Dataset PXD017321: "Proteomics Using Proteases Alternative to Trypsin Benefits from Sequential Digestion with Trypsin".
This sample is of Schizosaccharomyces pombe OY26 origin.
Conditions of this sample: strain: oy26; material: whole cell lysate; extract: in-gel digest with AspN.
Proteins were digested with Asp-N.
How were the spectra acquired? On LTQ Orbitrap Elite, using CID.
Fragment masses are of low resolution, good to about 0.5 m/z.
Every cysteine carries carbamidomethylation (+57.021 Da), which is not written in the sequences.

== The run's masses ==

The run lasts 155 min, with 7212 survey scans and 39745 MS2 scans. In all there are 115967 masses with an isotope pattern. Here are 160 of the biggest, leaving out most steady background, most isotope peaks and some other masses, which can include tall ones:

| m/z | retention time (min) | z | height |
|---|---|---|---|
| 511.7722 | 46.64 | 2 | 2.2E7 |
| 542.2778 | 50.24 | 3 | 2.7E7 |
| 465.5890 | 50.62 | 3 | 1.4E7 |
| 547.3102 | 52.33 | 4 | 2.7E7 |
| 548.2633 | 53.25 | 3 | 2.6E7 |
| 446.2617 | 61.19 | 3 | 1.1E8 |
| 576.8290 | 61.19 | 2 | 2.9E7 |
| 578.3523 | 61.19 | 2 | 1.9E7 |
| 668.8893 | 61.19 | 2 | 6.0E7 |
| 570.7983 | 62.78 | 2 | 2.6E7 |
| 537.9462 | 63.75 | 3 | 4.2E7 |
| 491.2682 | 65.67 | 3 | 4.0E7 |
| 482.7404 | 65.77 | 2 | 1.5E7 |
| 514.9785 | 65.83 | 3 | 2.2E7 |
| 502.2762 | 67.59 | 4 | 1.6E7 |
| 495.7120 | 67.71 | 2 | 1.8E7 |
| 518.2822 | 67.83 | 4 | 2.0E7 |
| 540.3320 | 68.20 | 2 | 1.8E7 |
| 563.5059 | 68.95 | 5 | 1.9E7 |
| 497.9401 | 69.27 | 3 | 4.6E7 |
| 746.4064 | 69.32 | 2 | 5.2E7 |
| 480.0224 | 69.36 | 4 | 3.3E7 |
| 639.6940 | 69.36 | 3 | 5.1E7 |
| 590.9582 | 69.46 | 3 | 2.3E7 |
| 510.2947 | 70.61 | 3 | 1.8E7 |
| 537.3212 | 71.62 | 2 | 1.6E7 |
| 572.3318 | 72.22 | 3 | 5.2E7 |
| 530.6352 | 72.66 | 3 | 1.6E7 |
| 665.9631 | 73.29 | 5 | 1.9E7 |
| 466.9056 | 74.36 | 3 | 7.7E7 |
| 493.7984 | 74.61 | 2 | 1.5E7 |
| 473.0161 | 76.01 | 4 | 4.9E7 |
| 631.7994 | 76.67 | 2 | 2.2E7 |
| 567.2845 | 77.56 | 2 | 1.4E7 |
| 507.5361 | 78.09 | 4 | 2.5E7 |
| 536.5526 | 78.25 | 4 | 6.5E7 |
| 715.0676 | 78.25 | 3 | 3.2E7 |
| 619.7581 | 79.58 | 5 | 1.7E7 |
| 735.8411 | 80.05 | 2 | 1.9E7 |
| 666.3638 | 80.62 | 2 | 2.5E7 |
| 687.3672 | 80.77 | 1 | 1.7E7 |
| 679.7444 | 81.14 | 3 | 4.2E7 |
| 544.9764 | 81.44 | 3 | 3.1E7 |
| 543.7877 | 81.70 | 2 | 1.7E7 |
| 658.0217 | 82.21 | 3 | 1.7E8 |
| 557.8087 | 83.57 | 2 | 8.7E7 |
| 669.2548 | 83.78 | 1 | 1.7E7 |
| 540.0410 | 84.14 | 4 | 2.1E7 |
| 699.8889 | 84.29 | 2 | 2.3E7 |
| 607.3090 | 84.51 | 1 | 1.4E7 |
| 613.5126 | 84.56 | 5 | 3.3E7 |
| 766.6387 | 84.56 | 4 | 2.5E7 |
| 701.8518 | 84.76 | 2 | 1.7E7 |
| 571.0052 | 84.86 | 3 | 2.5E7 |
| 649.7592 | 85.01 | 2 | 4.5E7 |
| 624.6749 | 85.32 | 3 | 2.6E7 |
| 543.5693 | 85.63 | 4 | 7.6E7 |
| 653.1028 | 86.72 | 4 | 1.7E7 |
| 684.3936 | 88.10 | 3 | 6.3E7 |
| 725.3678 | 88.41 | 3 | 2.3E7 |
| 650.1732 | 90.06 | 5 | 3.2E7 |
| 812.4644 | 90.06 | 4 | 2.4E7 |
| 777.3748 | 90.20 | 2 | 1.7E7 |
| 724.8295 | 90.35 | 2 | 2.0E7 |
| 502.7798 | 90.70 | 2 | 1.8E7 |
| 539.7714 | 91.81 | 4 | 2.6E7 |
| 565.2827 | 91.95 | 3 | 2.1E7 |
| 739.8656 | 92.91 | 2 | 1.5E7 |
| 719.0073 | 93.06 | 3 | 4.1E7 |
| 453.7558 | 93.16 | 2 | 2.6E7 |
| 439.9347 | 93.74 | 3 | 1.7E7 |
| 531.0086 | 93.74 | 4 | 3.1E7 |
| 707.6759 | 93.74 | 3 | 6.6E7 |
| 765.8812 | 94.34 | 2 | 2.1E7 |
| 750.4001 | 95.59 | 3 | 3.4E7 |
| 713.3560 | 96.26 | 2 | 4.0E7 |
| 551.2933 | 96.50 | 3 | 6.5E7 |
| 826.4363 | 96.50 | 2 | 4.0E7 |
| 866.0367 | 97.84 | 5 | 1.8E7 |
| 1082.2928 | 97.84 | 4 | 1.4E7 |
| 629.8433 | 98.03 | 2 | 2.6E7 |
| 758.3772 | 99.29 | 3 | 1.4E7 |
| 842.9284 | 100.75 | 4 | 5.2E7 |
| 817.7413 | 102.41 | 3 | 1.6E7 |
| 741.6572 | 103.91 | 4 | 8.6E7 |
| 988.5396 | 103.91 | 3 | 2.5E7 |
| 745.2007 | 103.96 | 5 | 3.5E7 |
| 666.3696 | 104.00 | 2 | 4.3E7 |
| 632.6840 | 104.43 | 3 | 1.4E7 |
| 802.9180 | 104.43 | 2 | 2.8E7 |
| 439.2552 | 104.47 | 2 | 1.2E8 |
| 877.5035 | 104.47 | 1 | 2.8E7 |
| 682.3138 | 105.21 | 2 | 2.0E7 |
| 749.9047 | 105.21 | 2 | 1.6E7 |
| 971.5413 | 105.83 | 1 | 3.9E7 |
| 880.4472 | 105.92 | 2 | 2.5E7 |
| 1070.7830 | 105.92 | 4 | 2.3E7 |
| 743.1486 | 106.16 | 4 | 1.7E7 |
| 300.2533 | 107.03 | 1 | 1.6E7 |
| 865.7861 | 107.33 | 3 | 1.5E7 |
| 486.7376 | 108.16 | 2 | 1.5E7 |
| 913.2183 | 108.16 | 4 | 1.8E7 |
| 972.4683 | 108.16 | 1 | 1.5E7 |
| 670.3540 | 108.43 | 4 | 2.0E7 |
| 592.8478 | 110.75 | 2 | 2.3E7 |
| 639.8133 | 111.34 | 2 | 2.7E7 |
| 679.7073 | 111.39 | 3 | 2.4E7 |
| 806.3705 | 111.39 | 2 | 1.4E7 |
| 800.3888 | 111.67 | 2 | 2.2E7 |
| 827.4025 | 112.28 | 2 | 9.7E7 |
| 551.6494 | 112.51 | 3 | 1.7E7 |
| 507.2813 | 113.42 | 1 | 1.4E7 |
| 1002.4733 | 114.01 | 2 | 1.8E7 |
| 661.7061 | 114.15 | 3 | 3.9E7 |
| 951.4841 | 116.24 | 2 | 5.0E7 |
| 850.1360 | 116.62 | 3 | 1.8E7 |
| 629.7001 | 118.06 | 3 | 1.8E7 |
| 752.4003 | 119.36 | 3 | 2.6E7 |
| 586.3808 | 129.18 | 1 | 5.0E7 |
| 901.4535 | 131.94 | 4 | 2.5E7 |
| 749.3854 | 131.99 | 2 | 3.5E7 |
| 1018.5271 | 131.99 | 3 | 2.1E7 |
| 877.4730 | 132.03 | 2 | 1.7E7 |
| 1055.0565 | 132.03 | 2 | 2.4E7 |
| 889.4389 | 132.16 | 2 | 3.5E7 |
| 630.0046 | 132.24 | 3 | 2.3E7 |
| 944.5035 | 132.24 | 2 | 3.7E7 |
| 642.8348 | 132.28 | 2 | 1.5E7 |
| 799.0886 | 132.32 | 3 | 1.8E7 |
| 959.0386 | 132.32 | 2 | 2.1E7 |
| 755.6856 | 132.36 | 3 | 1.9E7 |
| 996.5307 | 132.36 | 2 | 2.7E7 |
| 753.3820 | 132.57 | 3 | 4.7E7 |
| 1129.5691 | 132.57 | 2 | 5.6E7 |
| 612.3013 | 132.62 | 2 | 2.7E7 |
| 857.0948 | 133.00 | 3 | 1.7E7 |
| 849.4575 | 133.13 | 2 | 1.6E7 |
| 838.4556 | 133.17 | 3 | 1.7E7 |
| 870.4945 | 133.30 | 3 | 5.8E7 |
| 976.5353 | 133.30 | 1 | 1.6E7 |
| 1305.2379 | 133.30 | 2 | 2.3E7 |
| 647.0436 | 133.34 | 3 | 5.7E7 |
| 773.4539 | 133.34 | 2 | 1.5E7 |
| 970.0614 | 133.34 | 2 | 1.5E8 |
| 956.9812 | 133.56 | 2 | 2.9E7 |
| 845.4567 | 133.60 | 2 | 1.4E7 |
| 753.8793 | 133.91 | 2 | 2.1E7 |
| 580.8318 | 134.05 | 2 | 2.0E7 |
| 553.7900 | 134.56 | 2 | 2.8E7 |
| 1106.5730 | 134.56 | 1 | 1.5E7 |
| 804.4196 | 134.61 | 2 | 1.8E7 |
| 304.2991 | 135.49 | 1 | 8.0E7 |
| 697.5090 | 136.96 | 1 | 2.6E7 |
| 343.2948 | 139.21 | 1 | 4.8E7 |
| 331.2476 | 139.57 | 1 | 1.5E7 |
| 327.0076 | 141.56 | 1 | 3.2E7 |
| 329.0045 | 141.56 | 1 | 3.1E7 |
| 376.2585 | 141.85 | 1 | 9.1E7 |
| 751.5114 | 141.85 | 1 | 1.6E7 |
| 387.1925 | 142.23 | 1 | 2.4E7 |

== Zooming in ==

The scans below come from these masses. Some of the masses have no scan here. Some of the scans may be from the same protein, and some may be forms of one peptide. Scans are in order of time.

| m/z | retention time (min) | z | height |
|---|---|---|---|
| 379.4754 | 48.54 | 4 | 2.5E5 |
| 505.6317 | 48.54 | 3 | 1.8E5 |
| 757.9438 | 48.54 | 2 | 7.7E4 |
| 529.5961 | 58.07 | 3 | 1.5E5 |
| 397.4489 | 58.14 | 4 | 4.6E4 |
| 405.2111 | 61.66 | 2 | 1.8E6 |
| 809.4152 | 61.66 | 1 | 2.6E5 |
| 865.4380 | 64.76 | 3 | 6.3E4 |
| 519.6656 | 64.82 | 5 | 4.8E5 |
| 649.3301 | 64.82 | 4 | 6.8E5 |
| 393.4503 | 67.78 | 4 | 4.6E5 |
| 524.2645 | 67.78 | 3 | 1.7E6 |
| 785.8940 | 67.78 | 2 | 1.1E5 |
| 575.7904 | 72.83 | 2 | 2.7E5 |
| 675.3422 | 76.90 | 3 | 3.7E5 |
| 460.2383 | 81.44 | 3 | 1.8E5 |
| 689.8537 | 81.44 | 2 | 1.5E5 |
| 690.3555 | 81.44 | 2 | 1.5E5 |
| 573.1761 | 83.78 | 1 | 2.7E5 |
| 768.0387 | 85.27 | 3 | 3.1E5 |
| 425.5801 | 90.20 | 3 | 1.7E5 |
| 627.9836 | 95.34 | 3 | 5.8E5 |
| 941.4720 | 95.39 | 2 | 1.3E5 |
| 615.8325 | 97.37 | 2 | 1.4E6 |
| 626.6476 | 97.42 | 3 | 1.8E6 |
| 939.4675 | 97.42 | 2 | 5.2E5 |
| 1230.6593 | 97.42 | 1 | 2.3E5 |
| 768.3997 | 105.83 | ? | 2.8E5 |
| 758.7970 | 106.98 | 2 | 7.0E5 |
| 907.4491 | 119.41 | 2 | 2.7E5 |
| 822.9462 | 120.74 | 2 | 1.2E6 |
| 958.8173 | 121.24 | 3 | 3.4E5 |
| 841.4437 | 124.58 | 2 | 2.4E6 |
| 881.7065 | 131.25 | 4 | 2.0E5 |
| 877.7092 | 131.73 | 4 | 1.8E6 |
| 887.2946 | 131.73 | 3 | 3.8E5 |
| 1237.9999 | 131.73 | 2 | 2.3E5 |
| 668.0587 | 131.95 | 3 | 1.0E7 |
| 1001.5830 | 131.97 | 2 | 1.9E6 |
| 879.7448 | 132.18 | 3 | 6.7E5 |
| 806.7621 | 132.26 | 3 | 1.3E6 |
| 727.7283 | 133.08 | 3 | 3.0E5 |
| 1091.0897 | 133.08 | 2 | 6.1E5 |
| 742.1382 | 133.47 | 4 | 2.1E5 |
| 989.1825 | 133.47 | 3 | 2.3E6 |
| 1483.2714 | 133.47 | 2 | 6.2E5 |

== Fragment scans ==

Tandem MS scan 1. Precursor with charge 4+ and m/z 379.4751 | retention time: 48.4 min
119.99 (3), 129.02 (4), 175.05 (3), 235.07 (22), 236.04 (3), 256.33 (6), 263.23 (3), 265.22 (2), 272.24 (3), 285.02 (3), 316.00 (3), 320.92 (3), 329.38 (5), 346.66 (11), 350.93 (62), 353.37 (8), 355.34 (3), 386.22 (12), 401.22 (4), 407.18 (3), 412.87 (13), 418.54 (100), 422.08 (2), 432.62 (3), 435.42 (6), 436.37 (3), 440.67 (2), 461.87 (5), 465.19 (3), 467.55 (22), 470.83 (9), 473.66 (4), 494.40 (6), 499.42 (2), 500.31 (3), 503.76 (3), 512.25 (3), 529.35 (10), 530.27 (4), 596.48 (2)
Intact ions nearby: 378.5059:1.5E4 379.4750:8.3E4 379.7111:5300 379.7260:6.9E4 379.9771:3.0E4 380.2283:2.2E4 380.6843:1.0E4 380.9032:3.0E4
Suggested sequence: DFVRKVIKQERP
Conf.: very high, 99%
Ions assigned: imm. F (119.99), a2 (235.07), b2 (263.23), y2 (272.24), y6^2 (386.22), y3 (401.22), y10^3 (418.54), y7^2 (435.42), y11^3 or b11^3 (467.55), y8^2 (499.42), b4-H2O (500.31), y4 (529.35), y4 iso1 (530.27)

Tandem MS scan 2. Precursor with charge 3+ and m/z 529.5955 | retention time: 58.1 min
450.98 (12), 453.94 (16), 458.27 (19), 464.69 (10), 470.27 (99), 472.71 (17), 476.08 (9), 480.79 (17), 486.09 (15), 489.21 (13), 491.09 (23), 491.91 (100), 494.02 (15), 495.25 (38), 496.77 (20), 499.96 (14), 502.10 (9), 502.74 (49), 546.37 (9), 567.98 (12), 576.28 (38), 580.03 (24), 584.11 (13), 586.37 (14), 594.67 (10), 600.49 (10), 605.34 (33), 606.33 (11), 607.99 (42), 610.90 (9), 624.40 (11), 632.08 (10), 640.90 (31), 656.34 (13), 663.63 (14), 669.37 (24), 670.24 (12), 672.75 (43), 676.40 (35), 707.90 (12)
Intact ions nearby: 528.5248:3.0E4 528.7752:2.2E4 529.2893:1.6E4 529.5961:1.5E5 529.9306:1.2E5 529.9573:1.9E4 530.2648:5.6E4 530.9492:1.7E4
Suggested sequence: DGAENRFKFSRM[+15.9949]L
Conf.: very high, 99%
Ions assigned: y9^2 (607.99), y5 (669.37), y5 iso1 (670.24), y10^2 (672.75), y11^2 (707.90)

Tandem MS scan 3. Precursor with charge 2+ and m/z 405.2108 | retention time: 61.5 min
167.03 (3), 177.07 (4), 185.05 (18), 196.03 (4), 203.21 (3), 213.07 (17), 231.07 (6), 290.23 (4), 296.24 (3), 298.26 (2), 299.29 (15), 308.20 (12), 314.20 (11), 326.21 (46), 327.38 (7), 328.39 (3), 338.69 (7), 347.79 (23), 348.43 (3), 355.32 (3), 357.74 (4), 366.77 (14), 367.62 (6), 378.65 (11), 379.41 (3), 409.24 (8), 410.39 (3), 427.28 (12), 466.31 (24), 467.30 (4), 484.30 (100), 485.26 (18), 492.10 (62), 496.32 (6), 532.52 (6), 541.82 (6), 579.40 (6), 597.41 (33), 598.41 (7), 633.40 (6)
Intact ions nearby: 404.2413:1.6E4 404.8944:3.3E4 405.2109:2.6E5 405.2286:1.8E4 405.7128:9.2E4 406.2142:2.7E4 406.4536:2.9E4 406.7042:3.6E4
Suggested sequence: DPLGIHTG
Conf.: very high, 99%
Ions assigned: y2 (177.07), a2 (185.05), b2 (213.07), y3-H2O (296.24), a3 (298.26), y6^2 (299.29), b3-H2O (308.20), y3 (314.20), b3 (326.21), y7^2 (347.79), y4-H2O (409.24), y4-H2O iso1 (410.39), y4 (427.28), y5-H2O (466.31), y5-H2O iso1 (467.30), y5 (484.30), y5 iso1 (485.26), b5 (496.32), y6-H2O (579.40), y6 (597.41), y6 iso1 (598.41), b6 (633.40)

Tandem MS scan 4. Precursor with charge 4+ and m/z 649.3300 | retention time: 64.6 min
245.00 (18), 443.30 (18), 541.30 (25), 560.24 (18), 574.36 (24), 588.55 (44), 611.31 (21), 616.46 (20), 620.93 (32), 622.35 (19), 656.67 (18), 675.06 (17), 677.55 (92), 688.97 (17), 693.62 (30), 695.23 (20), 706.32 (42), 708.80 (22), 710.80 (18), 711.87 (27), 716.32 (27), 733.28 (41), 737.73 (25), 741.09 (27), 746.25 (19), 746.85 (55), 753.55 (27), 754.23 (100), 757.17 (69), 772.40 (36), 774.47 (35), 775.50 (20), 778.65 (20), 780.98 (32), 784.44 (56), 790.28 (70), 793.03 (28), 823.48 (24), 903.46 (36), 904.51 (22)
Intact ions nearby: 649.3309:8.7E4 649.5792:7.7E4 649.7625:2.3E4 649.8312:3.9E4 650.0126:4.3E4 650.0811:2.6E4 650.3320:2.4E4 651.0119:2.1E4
Suggested sequence: DEINEKCAKSASASSIEEAIKVSK
Conf.: very high, 99%
Ions assigned: b2 (245.00), y4-H2O (443.30), y5 (574.36), b10^2 (588.55), y13^2 (675.06), y14^2 (710.80), b14^2 (746.25), y15^2 (754.23), y7 (774.47), y7 iso1 (775.50), b15-H2O^2 (780.98), y22^3 (784.44), b15^2 (790.28), y8 (903.46), y8 iso1 (904.51)

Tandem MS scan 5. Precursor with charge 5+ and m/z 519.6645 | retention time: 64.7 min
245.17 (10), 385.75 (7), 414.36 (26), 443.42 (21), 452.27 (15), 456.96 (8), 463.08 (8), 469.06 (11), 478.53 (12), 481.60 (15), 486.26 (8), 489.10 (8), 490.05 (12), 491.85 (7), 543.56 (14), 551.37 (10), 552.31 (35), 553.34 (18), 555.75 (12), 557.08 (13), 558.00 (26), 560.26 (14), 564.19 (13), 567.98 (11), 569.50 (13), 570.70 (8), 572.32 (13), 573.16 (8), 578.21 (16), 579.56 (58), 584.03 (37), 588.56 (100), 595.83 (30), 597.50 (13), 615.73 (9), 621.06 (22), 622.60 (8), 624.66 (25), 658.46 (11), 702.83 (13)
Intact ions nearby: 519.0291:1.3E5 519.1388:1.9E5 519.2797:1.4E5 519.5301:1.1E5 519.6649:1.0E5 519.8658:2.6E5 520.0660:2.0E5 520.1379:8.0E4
Suggested sequence: DEINEKCAKSASASSIEEAIKVSK
Conf.: high, 90%
Ions assigned: b2 (245.17), y8^2 (452.27), y10^2 (552.31), b10^2 (588.56), y11^2 (595.83), b12-H2O^2 (658.46), b13^2 (702.83)

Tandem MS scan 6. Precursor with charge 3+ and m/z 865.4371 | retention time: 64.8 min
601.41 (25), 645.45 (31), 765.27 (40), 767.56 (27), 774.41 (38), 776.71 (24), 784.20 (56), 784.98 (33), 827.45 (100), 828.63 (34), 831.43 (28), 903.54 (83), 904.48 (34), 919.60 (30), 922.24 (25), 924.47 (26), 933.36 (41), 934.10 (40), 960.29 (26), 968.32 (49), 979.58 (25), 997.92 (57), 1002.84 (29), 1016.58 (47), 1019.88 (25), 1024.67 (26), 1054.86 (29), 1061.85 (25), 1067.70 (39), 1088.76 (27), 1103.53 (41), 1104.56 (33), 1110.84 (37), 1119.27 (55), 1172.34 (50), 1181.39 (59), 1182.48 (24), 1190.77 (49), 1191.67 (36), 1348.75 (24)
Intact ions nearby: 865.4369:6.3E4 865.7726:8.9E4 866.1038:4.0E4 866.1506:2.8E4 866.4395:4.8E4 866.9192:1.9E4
The same neutral mass as scan 4, at another charge and at about the same time. Shared peaks include scan 4's y7, y8 and y22^3.
Suggested sequence: DEINEKCAKSASASSIEEAIKVSK
Conf.: very high, 99%
Ions assigned: y6 (645.45), y7 (774.41), y22^3 (784.20), y23^3 (827.45), y8 (903.54), y8 iso1 (904.48), y18-H2O^2 (924.47), y18^2 (933.36), b8 (960.29), y19^2 (997.92), y9 (1016.58), y20^2 (1061.85), b20^2 (1067.70), y10 (1103.53), y10 iso1 (1104.56), y21^2 (1119.27), b22^2 (1181.39), y11 (1190.77), y11 iso1 (1191.67), y13 (1348.75)

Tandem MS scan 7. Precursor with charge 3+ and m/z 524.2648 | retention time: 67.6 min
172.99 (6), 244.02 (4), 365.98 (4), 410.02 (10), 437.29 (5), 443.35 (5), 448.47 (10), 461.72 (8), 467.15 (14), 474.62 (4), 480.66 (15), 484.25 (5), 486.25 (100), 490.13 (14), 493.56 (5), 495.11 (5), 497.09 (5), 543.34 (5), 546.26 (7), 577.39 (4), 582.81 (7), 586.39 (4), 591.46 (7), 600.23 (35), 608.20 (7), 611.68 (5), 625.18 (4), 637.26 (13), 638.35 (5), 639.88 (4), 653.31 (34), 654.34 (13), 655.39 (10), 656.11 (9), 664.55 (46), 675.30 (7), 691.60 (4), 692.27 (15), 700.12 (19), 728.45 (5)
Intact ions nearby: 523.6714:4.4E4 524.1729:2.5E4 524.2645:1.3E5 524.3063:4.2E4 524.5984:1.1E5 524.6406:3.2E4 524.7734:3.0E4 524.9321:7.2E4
Relative to scan 2, the neutral mass is about 15.99 Da lighter. Shifted by that mass, divided by the ion's charge: that scan's y5 to 653.31, y9^2 to 600.23, y10^2 to 664.55, y11^2 to 700.12.
Suggested sequence: DGAENRFKFSRML
Conf.: very high, 99%
Ions assigned: b2 (172.99), b3 (244.02), y11^3 (467.15), y12^3 (486.25), y9^2 (600.23), y5 (653.31), y5 iso1 (654.34), y10^2 (664.55), y11^2 (700.12), y12^2 (728.45)

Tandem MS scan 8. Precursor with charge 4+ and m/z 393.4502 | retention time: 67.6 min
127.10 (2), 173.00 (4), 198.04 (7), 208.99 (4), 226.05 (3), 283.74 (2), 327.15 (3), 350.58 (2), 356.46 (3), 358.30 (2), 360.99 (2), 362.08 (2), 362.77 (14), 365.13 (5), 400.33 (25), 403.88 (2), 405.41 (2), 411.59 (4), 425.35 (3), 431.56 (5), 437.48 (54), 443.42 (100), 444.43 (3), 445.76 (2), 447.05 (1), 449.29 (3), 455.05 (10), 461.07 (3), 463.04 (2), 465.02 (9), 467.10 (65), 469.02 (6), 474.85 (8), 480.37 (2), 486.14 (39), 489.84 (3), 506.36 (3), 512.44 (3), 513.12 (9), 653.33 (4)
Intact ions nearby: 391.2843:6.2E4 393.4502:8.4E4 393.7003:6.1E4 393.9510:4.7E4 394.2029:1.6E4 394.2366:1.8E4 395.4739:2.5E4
The same neutral mass as scan 7, at another charge and at about the same time. The peaks in common include that scan's b2, y5, y11^3 and y12^3.
Suggested sequence: DGAENRFKFSRML
Conf.: very high, 99%
Ions assigned: b2 (173.00), b3-H2O (226.05), y9^3 (400.33), y10^3 (443.42), y7^2 (465.02), y11^3 (467.10), y12^3 (486.14), y4 (506.36), y5 (653.33)

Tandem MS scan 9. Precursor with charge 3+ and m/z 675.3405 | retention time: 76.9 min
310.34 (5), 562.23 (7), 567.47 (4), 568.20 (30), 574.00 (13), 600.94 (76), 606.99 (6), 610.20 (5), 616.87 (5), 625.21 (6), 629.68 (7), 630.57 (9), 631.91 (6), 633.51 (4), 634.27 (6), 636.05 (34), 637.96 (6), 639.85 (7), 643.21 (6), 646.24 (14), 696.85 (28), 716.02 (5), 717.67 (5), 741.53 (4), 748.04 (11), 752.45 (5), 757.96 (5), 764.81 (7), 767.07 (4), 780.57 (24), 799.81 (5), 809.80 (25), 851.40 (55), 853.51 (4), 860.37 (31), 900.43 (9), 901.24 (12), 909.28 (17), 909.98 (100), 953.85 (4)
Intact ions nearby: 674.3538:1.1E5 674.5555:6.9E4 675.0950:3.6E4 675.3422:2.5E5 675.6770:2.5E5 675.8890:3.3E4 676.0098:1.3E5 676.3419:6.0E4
Suggested sequence: DRGVKTIMVNYNPETVST
Conf.: high, 90%
Ions assigned: b15^3 (574.00), b11-H2O^2 (630.57), b17^3 (636.05), b12^2 (696.85), b7-H2O (752.45), b14^2 (809.80), b15-H2O^2 or b15-NH3^2 (851.40), b15^2 (860.37), b16-H2O^2 (900.43), b8 or b16-NH3^2 (901.24), b16^2 (909.28)

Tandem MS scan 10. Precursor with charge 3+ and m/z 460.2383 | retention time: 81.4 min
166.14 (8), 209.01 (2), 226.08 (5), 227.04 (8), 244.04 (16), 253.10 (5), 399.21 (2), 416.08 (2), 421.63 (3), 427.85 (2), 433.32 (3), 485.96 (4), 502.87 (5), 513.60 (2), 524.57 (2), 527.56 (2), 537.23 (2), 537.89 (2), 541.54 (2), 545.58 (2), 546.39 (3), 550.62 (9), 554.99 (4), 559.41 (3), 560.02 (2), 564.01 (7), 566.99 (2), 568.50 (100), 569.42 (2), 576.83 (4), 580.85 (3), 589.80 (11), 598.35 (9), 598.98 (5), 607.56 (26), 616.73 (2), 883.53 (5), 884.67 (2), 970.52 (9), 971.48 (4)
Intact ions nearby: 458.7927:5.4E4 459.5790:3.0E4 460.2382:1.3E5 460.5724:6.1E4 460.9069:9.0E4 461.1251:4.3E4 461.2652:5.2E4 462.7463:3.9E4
Suggested sequence: DQPKWKELTSF
Conf.: high, 90%
Ions assigned: y1 (166.14), b2-H2O (226.08), b2-NH3 (227.04), b2 (244.04), y2 (253.10), b8^2 (513.60), y9-H2O^2 (559.41), b9^2 (564.01), y9^2 (568.50), b10-H2O^2 (598.35), b10^2 (607.56)

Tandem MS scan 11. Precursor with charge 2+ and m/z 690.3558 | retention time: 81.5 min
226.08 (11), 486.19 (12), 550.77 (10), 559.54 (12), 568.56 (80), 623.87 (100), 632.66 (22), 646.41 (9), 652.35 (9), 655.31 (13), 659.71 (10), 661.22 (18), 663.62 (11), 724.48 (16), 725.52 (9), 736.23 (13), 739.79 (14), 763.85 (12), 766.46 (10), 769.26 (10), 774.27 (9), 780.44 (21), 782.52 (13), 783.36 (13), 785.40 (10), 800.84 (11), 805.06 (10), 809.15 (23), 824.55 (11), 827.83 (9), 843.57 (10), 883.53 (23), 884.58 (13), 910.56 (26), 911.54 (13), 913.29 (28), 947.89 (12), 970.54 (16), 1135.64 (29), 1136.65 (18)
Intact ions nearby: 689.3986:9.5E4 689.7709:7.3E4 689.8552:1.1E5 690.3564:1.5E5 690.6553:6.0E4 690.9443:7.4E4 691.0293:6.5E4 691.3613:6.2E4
Suggested sequence: DQPKWKELTSF at M+1
Conf.: very high, 99%
Ions assigned: b2-H2O (226.08), y9^2 (568.56), y10^2 (632.66), b5 (655.31), y6 (724.48), y6 iso1 (725.52), b6-NH3 (766.46), b6 (783.36), y7 (910.56), y7 iso1 (911.54), y9 (1135.64), y9 iso1 (1136.65)

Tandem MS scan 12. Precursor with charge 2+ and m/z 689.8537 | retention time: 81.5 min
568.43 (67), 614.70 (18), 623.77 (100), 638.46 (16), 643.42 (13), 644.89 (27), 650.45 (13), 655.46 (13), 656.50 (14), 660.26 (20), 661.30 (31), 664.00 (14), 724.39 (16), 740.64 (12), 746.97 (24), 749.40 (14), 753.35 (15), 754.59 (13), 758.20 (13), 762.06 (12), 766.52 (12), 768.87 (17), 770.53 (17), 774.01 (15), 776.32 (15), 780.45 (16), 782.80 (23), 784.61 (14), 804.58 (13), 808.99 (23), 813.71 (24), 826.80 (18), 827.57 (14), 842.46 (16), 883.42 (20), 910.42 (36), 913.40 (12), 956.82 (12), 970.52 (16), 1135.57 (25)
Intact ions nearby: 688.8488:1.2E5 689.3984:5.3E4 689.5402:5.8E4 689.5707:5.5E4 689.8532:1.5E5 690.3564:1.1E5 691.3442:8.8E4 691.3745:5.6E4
Suggested sequence: DQPKWKELTSF
Conf.: high, 90%
Ions assigned: y9^2 (568.43), b5 (655.46), y6 (724.39), y7 (910.42), y9 (1135.57)

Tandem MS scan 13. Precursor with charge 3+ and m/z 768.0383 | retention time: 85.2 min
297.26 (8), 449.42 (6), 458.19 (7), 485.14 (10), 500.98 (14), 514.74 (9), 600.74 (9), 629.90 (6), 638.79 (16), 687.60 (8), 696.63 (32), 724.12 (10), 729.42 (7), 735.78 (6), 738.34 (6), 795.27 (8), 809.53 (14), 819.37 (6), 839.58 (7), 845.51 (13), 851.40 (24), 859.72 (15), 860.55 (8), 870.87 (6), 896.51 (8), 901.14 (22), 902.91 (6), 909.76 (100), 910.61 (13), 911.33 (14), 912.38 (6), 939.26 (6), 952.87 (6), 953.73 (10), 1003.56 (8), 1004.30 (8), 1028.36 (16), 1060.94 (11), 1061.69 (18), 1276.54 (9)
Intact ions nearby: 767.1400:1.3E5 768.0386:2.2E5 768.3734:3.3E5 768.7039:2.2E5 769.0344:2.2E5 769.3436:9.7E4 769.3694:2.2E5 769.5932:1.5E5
Against scan 9, this peptide measures about 278.09 Da heavier. The peaks in common include that scan's b12^2, b14^2 and b16^2.
Suggested sequence: DRGVKTIMVNYNPETVSTDY
Conf.: high, 90%
Ions assigned: y2 (297.26), y4 (485.14), b9^2 (500.98), b12-H2O^2 (687.60), b12^2 (696.63), b13-H2O^2 (735.78), b14^2 (809.53), b15-NH3^2 or b15-H2O^2 (851.40), b15^2 (859.72), b16^2 (909.76), y8 (911.33), y8 iso1 (912.38), b17^2 (952.87), b18^2 (1003.56), b19^2 (1060.94)

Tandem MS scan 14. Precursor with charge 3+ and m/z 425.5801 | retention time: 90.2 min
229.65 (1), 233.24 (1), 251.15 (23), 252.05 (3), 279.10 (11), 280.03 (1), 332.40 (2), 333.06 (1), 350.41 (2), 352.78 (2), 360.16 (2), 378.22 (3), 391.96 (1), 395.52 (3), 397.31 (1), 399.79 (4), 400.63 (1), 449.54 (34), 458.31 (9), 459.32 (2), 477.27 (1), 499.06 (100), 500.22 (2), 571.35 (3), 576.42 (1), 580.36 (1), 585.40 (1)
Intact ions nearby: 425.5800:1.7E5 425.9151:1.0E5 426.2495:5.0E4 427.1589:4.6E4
Suggested sequence: DYVVVKIPRW
Conf.: very high, 99%
Ions assigned: a2 (251.15), b2 (279.10), y5^2 (350.41), b6^2 (352.78), b3 (378.22), y6^2 (399.79), y7^2 (449.54), y3 (458.31), y3 iso1 (459.32), y8^2 (499.06), y4 (571.35)

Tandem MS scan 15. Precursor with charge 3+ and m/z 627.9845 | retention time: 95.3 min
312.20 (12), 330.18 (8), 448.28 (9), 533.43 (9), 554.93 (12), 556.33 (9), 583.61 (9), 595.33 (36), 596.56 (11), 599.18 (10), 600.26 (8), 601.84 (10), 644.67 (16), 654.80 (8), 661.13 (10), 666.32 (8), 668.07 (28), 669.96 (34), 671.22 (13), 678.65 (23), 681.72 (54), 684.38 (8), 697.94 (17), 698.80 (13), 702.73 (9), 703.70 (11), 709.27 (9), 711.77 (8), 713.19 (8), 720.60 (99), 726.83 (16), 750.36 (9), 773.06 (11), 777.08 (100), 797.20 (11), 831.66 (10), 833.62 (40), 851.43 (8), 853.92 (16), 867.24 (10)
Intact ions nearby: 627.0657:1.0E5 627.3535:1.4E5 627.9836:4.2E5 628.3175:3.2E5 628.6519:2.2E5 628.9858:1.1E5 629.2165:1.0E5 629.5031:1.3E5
Suggested sequence: DTIITTEDRELFARAM
Conf.: very high, 99%
Ions assigned: b3-H2O (312.20), b3 (330.18), y4 (448.28), y9^2 or b14^3 (554.93), y5 (595.33), b11^2 (644.67), y11^2 (669.96), y12^2 (720.60), y13^2 (777.08), b14^2 (831.66), y14^2 (833.62), b15^2 (867.24)

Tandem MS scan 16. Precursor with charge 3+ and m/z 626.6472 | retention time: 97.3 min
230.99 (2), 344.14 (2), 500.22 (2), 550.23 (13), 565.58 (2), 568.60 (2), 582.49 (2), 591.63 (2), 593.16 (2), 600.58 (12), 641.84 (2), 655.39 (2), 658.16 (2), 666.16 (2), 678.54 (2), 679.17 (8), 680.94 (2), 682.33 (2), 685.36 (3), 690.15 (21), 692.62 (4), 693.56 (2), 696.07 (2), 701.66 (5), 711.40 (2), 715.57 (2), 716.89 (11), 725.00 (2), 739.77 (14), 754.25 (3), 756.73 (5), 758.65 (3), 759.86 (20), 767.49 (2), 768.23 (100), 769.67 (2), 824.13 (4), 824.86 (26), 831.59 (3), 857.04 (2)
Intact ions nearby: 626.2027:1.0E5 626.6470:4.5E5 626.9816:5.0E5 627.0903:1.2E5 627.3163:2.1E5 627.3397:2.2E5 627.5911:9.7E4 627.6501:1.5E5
Suggested sequence: DDIGVDQPKWKELTSF
Conf.: high, 90%
Ions assigned: b5 (500.22), y14^3 (550.23), b11^2 (641.84), y11-H2O^2 (680.94), y11^2 (690.15), y12^2 (739.77), y13^2 (768.23), y14^2 (824.86)

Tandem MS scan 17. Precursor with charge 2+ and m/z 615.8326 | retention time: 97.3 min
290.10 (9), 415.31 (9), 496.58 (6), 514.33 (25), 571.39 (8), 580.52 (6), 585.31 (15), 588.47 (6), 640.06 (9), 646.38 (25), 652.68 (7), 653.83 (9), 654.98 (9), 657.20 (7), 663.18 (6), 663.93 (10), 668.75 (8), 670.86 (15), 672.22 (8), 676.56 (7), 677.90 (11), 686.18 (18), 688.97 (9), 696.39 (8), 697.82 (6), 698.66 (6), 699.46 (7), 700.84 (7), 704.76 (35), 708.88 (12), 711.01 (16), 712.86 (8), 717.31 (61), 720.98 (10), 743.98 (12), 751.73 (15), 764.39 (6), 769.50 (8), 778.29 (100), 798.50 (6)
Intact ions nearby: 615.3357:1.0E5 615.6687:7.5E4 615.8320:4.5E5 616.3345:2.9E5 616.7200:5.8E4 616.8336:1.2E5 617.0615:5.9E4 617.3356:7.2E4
Suggested sequence: DSIVVAPSQTLT
Conf.: high, 90%
Ions assigned: b4 (415.31), b5 (514.33), b6 (585.31), y6 (646.38), y7-H2O (699.46), y7 (717.31), b8 (769.50), y8-H2O (798.50)

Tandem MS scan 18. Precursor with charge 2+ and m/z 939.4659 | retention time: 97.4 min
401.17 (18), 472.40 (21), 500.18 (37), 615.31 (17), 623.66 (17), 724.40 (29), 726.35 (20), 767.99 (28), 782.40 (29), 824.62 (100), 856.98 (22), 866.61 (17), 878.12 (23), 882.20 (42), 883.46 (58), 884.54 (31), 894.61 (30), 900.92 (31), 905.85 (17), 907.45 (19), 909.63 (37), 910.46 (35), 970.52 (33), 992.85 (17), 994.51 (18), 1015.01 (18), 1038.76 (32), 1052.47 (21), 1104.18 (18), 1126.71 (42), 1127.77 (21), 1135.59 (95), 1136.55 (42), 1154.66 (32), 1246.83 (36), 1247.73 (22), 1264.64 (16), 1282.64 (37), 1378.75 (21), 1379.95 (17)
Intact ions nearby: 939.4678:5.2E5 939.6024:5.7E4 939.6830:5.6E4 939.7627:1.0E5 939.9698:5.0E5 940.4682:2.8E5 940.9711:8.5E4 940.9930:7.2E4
The same neutral mass as scan 16, in a different charge state and at about the same time. Recurring here: scan 16's b5, y13^2 and y14^2.
Suggested sequence: DDIGVDQPKWKELTSF
Conf.: very high, 99%
Ions assigned: b4 (401.17), b5 (500.18), b6 (615.31), y6 (724.40), b7-NH3 (726.35), y13^2 (767.99), y14^2 (824.62), b15^2 (856.98), y15^2 (882.20), y8 (1038.76), y9 (1135.59), y9 iso1 (1136.55), b10 (1154.66), b11-H2O (1264.64), b11 (1282.64), y11 (1378.75), y11 iso1 (1379.95)

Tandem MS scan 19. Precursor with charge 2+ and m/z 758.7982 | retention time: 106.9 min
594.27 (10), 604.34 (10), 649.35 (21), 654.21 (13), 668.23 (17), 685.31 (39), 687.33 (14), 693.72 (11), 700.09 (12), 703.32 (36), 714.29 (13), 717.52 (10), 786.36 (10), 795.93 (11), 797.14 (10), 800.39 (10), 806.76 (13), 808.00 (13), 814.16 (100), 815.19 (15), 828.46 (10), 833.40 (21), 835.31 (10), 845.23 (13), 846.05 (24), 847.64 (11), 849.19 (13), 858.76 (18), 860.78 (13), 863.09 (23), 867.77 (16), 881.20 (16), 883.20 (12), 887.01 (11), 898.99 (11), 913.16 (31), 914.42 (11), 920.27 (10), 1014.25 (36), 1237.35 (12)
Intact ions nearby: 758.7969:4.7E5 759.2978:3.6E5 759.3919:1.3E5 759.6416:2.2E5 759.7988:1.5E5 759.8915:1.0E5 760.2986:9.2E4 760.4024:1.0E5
Suggested sequence: DNCITVCNMENF
Conf.: high, 90%
Ions assigned: b5 (604.34), y5 (654.21), b6-H2O (685.31), b6 (703.32), y6 (814.16), y6 iso1 (815.19), b7-H2O (845.23), b7 (863.09), y7 (913.16), y8 (1014.25), b10 (1237.35)

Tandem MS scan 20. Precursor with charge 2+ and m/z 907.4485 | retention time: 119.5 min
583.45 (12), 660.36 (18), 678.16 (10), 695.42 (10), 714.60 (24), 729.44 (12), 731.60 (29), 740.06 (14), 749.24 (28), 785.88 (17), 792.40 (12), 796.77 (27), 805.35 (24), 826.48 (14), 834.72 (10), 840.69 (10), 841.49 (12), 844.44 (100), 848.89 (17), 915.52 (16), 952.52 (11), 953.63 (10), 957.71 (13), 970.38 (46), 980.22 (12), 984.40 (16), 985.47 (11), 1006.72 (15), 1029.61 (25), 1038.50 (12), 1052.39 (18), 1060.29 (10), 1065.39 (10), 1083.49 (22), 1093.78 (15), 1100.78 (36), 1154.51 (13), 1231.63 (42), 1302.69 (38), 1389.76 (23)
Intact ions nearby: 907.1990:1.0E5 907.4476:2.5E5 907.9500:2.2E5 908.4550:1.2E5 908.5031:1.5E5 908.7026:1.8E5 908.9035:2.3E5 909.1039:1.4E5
Suggested sequence: DQRLFAIANAMASGYSV
Conf.: very high, 99%
Ions assigned: b5 (660.36), y15^2 (785.88), b7-H2O (826.48), b7 (844.44), b16^2 (848.89), b8 (915.52), y10 (970.38), b9 (1029.61), y11 (1083.49), b10 (1100.78), y12 (1154.51), b11 (1231.63), b12 (1302.69), b13 (1389.76)

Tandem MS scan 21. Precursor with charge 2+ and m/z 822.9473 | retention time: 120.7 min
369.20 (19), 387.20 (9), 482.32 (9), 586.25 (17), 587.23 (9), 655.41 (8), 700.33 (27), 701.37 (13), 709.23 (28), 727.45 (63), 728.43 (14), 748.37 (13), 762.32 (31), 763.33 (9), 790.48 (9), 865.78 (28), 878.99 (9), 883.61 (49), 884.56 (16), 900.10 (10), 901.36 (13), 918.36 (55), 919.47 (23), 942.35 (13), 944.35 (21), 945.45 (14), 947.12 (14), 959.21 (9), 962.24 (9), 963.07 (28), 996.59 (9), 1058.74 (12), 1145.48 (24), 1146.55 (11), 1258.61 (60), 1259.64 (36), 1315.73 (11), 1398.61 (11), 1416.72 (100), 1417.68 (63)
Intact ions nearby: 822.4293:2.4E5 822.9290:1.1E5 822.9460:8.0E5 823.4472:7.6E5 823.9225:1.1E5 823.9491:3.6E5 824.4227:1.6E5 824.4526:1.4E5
Suggested sequence: DEFEQLGVKVLGTPI
Conf.: very high, 99%
Ions assigned: y4-H2O (369.20), y4 (387.20), y5-H2O (482.32), y7 (727.45), y7 iso1 (728.43), b6 (762.32), b6 iso1 (763.33), y9 (883.61), y9 iso1 (884.56), b8-NH3 (901.36), b8 (918.36), b8 iso1 (919.47), y10 (996.59), b10 (1145.48), b10 iso1 (1146.55), b11 (1258.61), b11 iso1 (1259.64), b12 (1315.73), b13-H2O (1398.61), b13 (1416.72), b13 iso1 (1417.68)

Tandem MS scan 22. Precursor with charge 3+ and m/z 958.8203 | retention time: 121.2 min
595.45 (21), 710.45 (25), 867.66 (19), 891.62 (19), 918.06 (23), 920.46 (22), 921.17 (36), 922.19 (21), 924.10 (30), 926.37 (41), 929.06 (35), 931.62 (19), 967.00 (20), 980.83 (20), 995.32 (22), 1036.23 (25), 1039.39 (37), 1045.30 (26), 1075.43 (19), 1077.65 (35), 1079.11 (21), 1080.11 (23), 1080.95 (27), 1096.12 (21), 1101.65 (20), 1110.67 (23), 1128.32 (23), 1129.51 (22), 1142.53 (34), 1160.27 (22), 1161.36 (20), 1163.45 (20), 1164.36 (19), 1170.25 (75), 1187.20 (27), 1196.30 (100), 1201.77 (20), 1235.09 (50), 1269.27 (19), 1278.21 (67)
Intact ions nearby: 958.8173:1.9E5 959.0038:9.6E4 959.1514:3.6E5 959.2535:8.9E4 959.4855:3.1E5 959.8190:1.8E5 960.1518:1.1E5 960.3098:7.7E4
Suggested sequence: DTVGYPVLVRPSYVLSGAAMNTVYSQS
Conf.: low, 60%
Ions assigned: b18-H2O^2 or y8 (929.06), b20^2 (1039.39), b21^2 (1096.12), y11 (1128.32), y22^2 (1170.25), b23-H2O^2 (1187.20), b23^2 (1196.30)

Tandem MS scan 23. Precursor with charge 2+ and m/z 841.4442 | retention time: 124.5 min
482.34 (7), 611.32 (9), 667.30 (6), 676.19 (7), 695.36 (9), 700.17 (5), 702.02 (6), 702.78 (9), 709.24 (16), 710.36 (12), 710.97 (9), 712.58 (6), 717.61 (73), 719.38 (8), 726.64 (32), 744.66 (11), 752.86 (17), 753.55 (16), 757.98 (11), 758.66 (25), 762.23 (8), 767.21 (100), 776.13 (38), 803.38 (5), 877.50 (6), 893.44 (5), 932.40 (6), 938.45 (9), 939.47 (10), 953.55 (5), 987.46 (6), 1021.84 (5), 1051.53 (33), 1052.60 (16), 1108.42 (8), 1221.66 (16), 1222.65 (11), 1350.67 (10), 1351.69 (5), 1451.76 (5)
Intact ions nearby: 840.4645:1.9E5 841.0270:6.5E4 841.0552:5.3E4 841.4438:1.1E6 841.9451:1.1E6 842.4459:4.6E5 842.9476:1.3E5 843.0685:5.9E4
Suggested sequence: DRLYFENIGLETVL
Conf.: very high, 99%
Ions assigned: b10^2 (611.32), a5 (667.30), b5 (695.36), b12-H2O^2 (717.61), b12^2 (726.64), y7 (744.66), b13^2 (776.13), b7 (938.45), y9 (987.46), b8 (1051.53), b8 iso1 (1052.60), b9 (1108.42), b10 (1221.66), b10 iso1 (1222.65), b11 (1350.67), b11 iso1 (1351.69), b12 (1451.76)

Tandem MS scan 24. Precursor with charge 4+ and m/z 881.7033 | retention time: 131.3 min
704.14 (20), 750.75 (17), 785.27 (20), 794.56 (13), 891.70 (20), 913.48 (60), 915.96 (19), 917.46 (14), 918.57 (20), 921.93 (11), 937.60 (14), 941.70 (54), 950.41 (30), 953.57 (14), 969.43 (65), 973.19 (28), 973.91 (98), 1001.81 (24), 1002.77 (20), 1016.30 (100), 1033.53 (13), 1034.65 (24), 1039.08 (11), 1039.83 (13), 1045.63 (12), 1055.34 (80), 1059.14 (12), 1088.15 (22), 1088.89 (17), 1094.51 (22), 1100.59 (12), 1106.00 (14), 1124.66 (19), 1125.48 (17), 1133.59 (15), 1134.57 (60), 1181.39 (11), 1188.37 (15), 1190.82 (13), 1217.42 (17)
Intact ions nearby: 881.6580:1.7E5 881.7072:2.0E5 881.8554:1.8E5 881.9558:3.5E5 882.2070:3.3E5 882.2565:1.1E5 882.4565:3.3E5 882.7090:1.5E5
Suggested sequence: DEFEQLGVKVLGTPIDTIITTEDRELFARAM[+15.9949]
Conf.: high, 90%
Ions assigned: b8 (918.57), y9 (1124.66), y20^2 (1133.59)

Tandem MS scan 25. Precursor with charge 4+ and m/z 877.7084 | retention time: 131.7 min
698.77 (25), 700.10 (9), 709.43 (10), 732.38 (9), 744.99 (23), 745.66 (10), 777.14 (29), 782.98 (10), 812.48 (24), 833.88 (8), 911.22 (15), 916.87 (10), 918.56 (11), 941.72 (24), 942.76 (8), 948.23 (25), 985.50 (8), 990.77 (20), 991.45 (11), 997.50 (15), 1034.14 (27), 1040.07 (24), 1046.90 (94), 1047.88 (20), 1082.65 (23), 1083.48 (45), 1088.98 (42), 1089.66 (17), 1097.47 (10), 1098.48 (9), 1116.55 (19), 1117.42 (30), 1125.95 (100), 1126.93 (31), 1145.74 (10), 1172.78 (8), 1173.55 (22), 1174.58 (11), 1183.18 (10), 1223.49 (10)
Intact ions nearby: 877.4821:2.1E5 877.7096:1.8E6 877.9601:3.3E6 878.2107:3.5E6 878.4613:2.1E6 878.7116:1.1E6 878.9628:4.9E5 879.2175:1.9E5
Suggested sequence: DEFEQLGVKVLGTPIDTIITTEDRELFARAM
Conf.: high, 90%
Ions assigned: y14^2 (833.88), b8 (918.56), y16^2 (941.72), y18^2 (1046.90), y29^3 (1088.98), y20^2 (1125.95), b10 (1145.74)

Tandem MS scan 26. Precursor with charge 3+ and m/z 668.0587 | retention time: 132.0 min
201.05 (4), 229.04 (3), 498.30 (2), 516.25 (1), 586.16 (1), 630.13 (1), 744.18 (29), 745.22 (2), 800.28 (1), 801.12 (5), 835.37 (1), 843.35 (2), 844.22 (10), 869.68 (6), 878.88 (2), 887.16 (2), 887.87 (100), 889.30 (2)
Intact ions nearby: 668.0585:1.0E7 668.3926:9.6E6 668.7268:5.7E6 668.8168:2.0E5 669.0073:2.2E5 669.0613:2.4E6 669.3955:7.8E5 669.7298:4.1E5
Suggested sequence: DISSLPISLLKTAKQLGFA
Conf.: high, 90%
Ions assigned: a2 (201.05), b2 (229.04), b5 (516.25), y14^2 (744.18), y8 (835.37), y16^2 (844.22), y17^2 (887.87)

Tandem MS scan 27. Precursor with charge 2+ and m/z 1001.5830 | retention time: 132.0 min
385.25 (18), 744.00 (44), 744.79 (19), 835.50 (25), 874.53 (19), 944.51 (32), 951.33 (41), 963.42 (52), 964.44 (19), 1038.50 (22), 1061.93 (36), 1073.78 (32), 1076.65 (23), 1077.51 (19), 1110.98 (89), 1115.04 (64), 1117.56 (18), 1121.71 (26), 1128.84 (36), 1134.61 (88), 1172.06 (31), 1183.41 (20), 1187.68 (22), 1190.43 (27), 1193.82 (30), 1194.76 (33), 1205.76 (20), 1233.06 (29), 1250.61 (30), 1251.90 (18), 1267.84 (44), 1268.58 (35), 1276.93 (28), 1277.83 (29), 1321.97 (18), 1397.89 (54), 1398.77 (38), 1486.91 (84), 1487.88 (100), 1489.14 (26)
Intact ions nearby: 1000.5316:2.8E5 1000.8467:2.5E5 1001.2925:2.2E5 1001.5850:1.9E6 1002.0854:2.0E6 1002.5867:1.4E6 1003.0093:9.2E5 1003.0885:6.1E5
Suggested sequence: DISSLPISLLKTAKQLGFA
Conf.: high, 90%
Ions assigned: b4-H2O (385.25), y14^2 (744.00), y8 (835.50), y18^2 (944.51), y9 (963.42), y9 iso1 (964.44), y10 (1076.65), y10 iso1 (1077.51), b12-H2O (1250.61), b12 (1268.58), y12 (1276.93), y14 (1486.91)

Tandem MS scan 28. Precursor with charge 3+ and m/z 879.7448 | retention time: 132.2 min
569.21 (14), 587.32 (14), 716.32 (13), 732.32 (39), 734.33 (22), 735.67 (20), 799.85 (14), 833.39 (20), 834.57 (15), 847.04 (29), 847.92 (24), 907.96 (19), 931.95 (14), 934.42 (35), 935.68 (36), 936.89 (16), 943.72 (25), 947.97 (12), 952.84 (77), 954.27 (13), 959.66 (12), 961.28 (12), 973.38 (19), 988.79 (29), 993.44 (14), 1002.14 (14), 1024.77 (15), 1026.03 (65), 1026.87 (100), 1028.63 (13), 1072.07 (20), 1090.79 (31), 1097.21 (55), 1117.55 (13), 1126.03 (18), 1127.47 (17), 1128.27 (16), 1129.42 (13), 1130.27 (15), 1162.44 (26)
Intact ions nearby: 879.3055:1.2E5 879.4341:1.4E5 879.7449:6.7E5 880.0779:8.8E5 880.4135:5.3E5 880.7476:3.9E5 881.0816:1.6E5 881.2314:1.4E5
Suggested sequence: DTVAAEFPAFTNYLYTTYNAVEH
Conf.: high, 90%
Ions assigned: y5 or b6-H2O (569.21), b6 (587.32), b7-H2O (716.32), y6 (732.32), b7 (734.33), y7 (833.39), y8 (934.42), y16^2 (952.84), y17^2 (1026.03), y18^2 (1090.79), y19^2 (1126.03), b20^2 (1127.47)

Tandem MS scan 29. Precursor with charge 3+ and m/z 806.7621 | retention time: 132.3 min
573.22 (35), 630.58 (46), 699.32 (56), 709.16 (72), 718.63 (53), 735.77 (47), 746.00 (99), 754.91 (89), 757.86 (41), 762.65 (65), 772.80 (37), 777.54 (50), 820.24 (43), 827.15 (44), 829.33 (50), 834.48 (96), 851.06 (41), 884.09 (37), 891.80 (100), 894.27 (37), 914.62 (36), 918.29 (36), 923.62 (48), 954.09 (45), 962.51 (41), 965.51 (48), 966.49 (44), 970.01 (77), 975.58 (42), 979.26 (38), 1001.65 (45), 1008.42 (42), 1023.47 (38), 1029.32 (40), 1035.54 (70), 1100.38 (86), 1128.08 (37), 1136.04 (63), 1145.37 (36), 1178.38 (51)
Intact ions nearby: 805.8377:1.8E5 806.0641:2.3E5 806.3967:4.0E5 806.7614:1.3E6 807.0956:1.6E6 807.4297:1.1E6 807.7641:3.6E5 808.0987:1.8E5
Suggested sequence: DEFEQLGVKVLGTPIDTIITTE
Conf.: high, 90%
Ions assigned: b13^2 (709.16), y16^2 (829.33), b8 (918.29), b19^2 (1035.54), b21^2 (1136.04)

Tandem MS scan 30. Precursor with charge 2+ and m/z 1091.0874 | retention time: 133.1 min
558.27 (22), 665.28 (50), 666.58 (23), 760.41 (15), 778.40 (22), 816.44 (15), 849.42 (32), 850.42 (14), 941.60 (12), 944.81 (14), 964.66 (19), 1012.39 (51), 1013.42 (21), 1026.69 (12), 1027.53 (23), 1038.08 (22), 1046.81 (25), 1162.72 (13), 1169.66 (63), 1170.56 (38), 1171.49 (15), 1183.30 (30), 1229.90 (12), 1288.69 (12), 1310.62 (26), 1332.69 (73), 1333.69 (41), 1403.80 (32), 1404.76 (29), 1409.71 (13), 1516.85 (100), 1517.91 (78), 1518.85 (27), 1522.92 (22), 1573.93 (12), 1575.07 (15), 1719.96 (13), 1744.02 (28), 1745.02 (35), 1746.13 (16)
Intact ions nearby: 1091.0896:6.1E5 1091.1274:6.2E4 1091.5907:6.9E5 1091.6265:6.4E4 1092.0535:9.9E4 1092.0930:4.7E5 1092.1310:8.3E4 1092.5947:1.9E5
Suggested sequence: DISFPVIVRAAYALGGLGSGFA
Conf.: very high, 99%
Ions assigned: y8 (665.28), y9-H2O (760.41), y9 (778.40), y10 (849.42), y10 iso1 (850.42), y11 (1012.39), y11 iso1 (1013.42), b9 (1027.53), b21^2 (1046.81), b11 (1169.66), b11 iso1 (1170.56), y14 (1310.62), b12 (1332.69), b12 iso1 (1333.69), b13 (1403.80), b13 iso1 (1404.76), y15 (1409.71), b14 (1516.85), b14 iso1 (1517.91), y16 (1522.92), b15 (1573.93), b15 iso1 (1575.07), b17 (1744.02), b17 iso1 (1745.02)

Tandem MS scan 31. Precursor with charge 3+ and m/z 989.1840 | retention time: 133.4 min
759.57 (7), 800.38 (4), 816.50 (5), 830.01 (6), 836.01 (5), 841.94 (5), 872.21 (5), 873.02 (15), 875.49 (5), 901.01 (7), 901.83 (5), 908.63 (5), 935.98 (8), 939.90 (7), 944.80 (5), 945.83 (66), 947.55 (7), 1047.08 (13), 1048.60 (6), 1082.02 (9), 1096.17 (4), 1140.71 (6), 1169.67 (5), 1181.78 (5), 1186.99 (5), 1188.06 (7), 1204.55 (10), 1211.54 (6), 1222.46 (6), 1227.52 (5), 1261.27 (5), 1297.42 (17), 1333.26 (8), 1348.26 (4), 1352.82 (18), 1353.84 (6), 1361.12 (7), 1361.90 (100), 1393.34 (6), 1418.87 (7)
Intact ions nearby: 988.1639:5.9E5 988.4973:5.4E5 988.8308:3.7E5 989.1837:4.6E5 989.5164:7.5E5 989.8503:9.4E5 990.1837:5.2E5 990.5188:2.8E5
Suggested sequence: DISFPVIVRAAYALGGLGSGFADNEAELI
Conf.: high, 90%
Ions assigned: b18^2 (901.01), b22^2 (1082.02), b11 (1169.67), y12-H2O (1204.55), y12 (1222.46), b25^2 (1261.27)

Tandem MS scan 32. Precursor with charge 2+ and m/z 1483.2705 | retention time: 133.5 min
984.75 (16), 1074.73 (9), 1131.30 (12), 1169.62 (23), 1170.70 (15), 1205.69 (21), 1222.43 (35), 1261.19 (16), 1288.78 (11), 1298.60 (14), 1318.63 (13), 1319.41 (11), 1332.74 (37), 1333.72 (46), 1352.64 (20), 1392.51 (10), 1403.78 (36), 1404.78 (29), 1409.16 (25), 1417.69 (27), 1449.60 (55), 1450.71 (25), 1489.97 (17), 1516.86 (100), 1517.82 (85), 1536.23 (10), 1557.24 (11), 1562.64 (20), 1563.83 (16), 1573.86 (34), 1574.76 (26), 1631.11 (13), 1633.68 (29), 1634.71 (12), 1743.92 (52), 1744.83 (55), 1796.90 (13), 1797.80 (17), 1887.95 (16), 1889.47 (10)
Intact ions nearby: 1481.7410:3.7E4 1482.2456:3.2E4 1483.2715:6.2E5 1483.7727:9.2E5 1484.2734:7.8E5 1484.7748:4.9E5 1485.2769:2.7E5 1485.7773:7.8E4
The same neutral mass as scan 31, in a different charge state and at about the same time. Shared peaks include scan 31's b11, b25^2 and y12.
Suggested sequence: DISFPVIVRAAYALGGLGSGFADNEAELI
Conf.: high, 90%
Ions assigned: b11 (1169.62), b11 iso1 (1170.70), y12 (1222.43), b25^2 (1261.19), y13-NH3 (1318.63), b12 (1332.74), y14 (1392.51), b13 (1403.78), b13 iso1 (1404.78), y15 (1449.60), y15 iso1 (1450.71), b14 (1516.86), b14 iso1 (1517.82), y16 (1562.64), y16 iso1 (1563.83), b15 (1573.86), b15 iso1 (1574.76), y17 (1633.68), y17 iso1 (1634.71), b17 (1743.92), b17 iso1 (1744.83), y18 (1796.90), y18 iso1 (1797.80), b19 (1887.95)

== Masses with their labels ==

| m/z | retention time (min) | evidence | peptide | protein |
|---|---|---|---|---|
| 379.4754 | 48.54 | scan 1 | DFVRKVIKQERP | ura1 |
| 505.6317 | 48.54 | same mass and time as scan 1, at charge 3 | DFVRKVIKQERP | ura1 |
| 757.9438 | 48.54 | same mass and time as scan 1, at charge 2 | DFVRKVIKQERP | ura1 |
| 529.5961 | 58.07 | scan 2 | DGAENRFKFSRM[+15.9949]L | ura1 |
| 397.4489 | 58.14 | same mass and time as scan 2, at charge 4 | DGAENRFKFSRM[+15.9949]L | ura1 |
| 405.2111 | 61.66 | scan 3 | DPLGIHTG | ura1 (or a close relative) |
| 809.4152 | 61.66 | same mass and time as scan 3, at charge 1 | DPLGIHTG | ura1 (or a close relative) |
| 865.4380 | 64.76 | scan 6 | DEINEKCAKSASASSIEEAIKVSK | ura1 |
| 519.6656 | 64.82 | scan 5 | DEINEKCAKSASASSIEEAIKVSK | ura1 |
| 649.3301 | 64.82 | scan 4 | DEINEKCAKSASASSIEEAIKVSK | ura1 |
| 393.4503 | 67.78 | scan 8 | DGAENRFKFSRML | ura1 |
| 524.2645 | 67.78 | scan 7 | DGAENRFKFSRML | ura1 |
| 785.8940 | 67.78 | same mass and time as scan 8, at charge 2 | DGAENRFKFSRML | ura1 |
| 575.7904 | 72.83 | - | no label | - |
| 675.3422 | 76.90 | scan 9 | DRGVKTIMVNYNPETVST | ura1 |
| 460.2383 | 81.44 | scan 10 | DQPKWKELTSF | ura1 |
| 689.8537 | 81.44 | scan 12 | DQPKWKELTSF | ura1 |
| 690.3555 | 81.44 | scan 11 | DQPKWKELTSF at M+1 | ura1 |
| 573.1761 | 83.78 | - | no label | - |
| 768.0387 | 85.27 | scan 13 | DRGVKTIMVNYNPETVSTDY | ura1 |
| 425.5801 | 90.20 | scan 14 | DYVVVKIPRW | ura1 |
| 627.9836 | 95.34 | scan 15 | DTIITTEDRELFARAM | ura1 |
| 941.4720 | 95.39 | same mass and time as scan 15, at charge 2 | DTIITTEDRELFARAM | ura1 |
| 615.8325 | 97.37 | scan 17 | DSIVVAPSQTLT | ura1 |
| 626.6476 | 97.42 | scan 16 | DDIGVDQPKWKELTSF | ura1 |
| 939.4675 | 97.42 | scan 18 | DDIGVDQPKWKELTSF | ura1 |
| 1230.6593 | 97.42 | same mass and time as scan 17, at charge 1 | DSIVVAPSQTLT | ura1 |
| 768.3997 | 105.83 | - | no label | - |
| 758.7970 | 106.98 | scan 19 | DNCITVCNMENF | ura1 |
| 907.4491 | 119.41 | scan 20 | DQRLFAIANAMASGYSV | ura1 |
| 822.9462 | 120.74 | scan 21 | DEFEQLGVKVLGTPI | ura1 |
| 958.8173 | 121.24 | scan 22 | DTVGYPVLVRPSYVLSGAAMNTVYSQS (uncertain) | ura1, if the peptide is right |
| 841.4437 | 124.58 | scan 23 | DRLYFENIGLETVL | ura1 |
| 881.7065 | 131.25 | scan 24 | DEFEQLGVKVLGTPIDTIITTEDRELFARAM[+15.9949] | ura1 |
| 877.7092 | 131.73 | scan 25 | DEFEQLGVKVLGTPIDTIITTEDRELFARAM | ura1 |
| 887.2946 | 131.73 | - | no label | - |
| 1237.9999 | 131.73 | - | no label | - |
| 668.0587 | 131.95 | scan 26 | DISSLPISLLKTAKQLGFA | ura1 |
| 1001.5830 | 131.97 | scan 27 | DISSLPISLLKTAKQLGFA | ura1 |
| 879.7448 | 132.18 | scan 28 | DTVAAEFPAFTNYLYTTYNAVEH | ura1 |
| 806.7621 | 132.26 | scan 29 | DEFEQLGVKVLGTPIDTIITTE | ura1 |
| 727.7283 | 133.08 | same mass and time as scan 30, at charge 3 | DISFPVIVRAAYALGGLGSGFA | ura1 |
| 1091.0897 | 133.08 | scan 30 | DISFPVIVRAAYALGGLGSGFA | ura1 |
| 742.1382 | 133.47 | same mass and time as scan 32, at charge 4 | DISFPVIVRAAYALGGLGSGFADNEAELI | ura1 |
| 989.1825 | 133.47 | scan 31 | DISFPVIVRAAYALGGLGSGFADNEAELI | ura1 |
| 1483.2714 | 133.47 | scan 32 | DISFPVIVRAAYALGGLGSGFADNEAELI | ura1 |

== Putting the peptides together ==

- Scans 1, 2, 3, 4, 5, 6, 7, 8, 9, 10, 11, 12, 13, 14, 15, 16, 17, 18, 19, 20, 21, 23, 24, 25, 26, 27, 28, 29, 30, 31 and 32: 21 peptides of Multifunctional protein ura1 (ura1, Q09794). These scans cover residues 539-550, 571-654, 689-720, 814-823, 888-904, 935-953, 985-1007, 1045-1064, 1068-1081 and 1124-1152 of its 2244 residues. 1 of the peptides could also come from a close relative. Scan 22 may belong here too.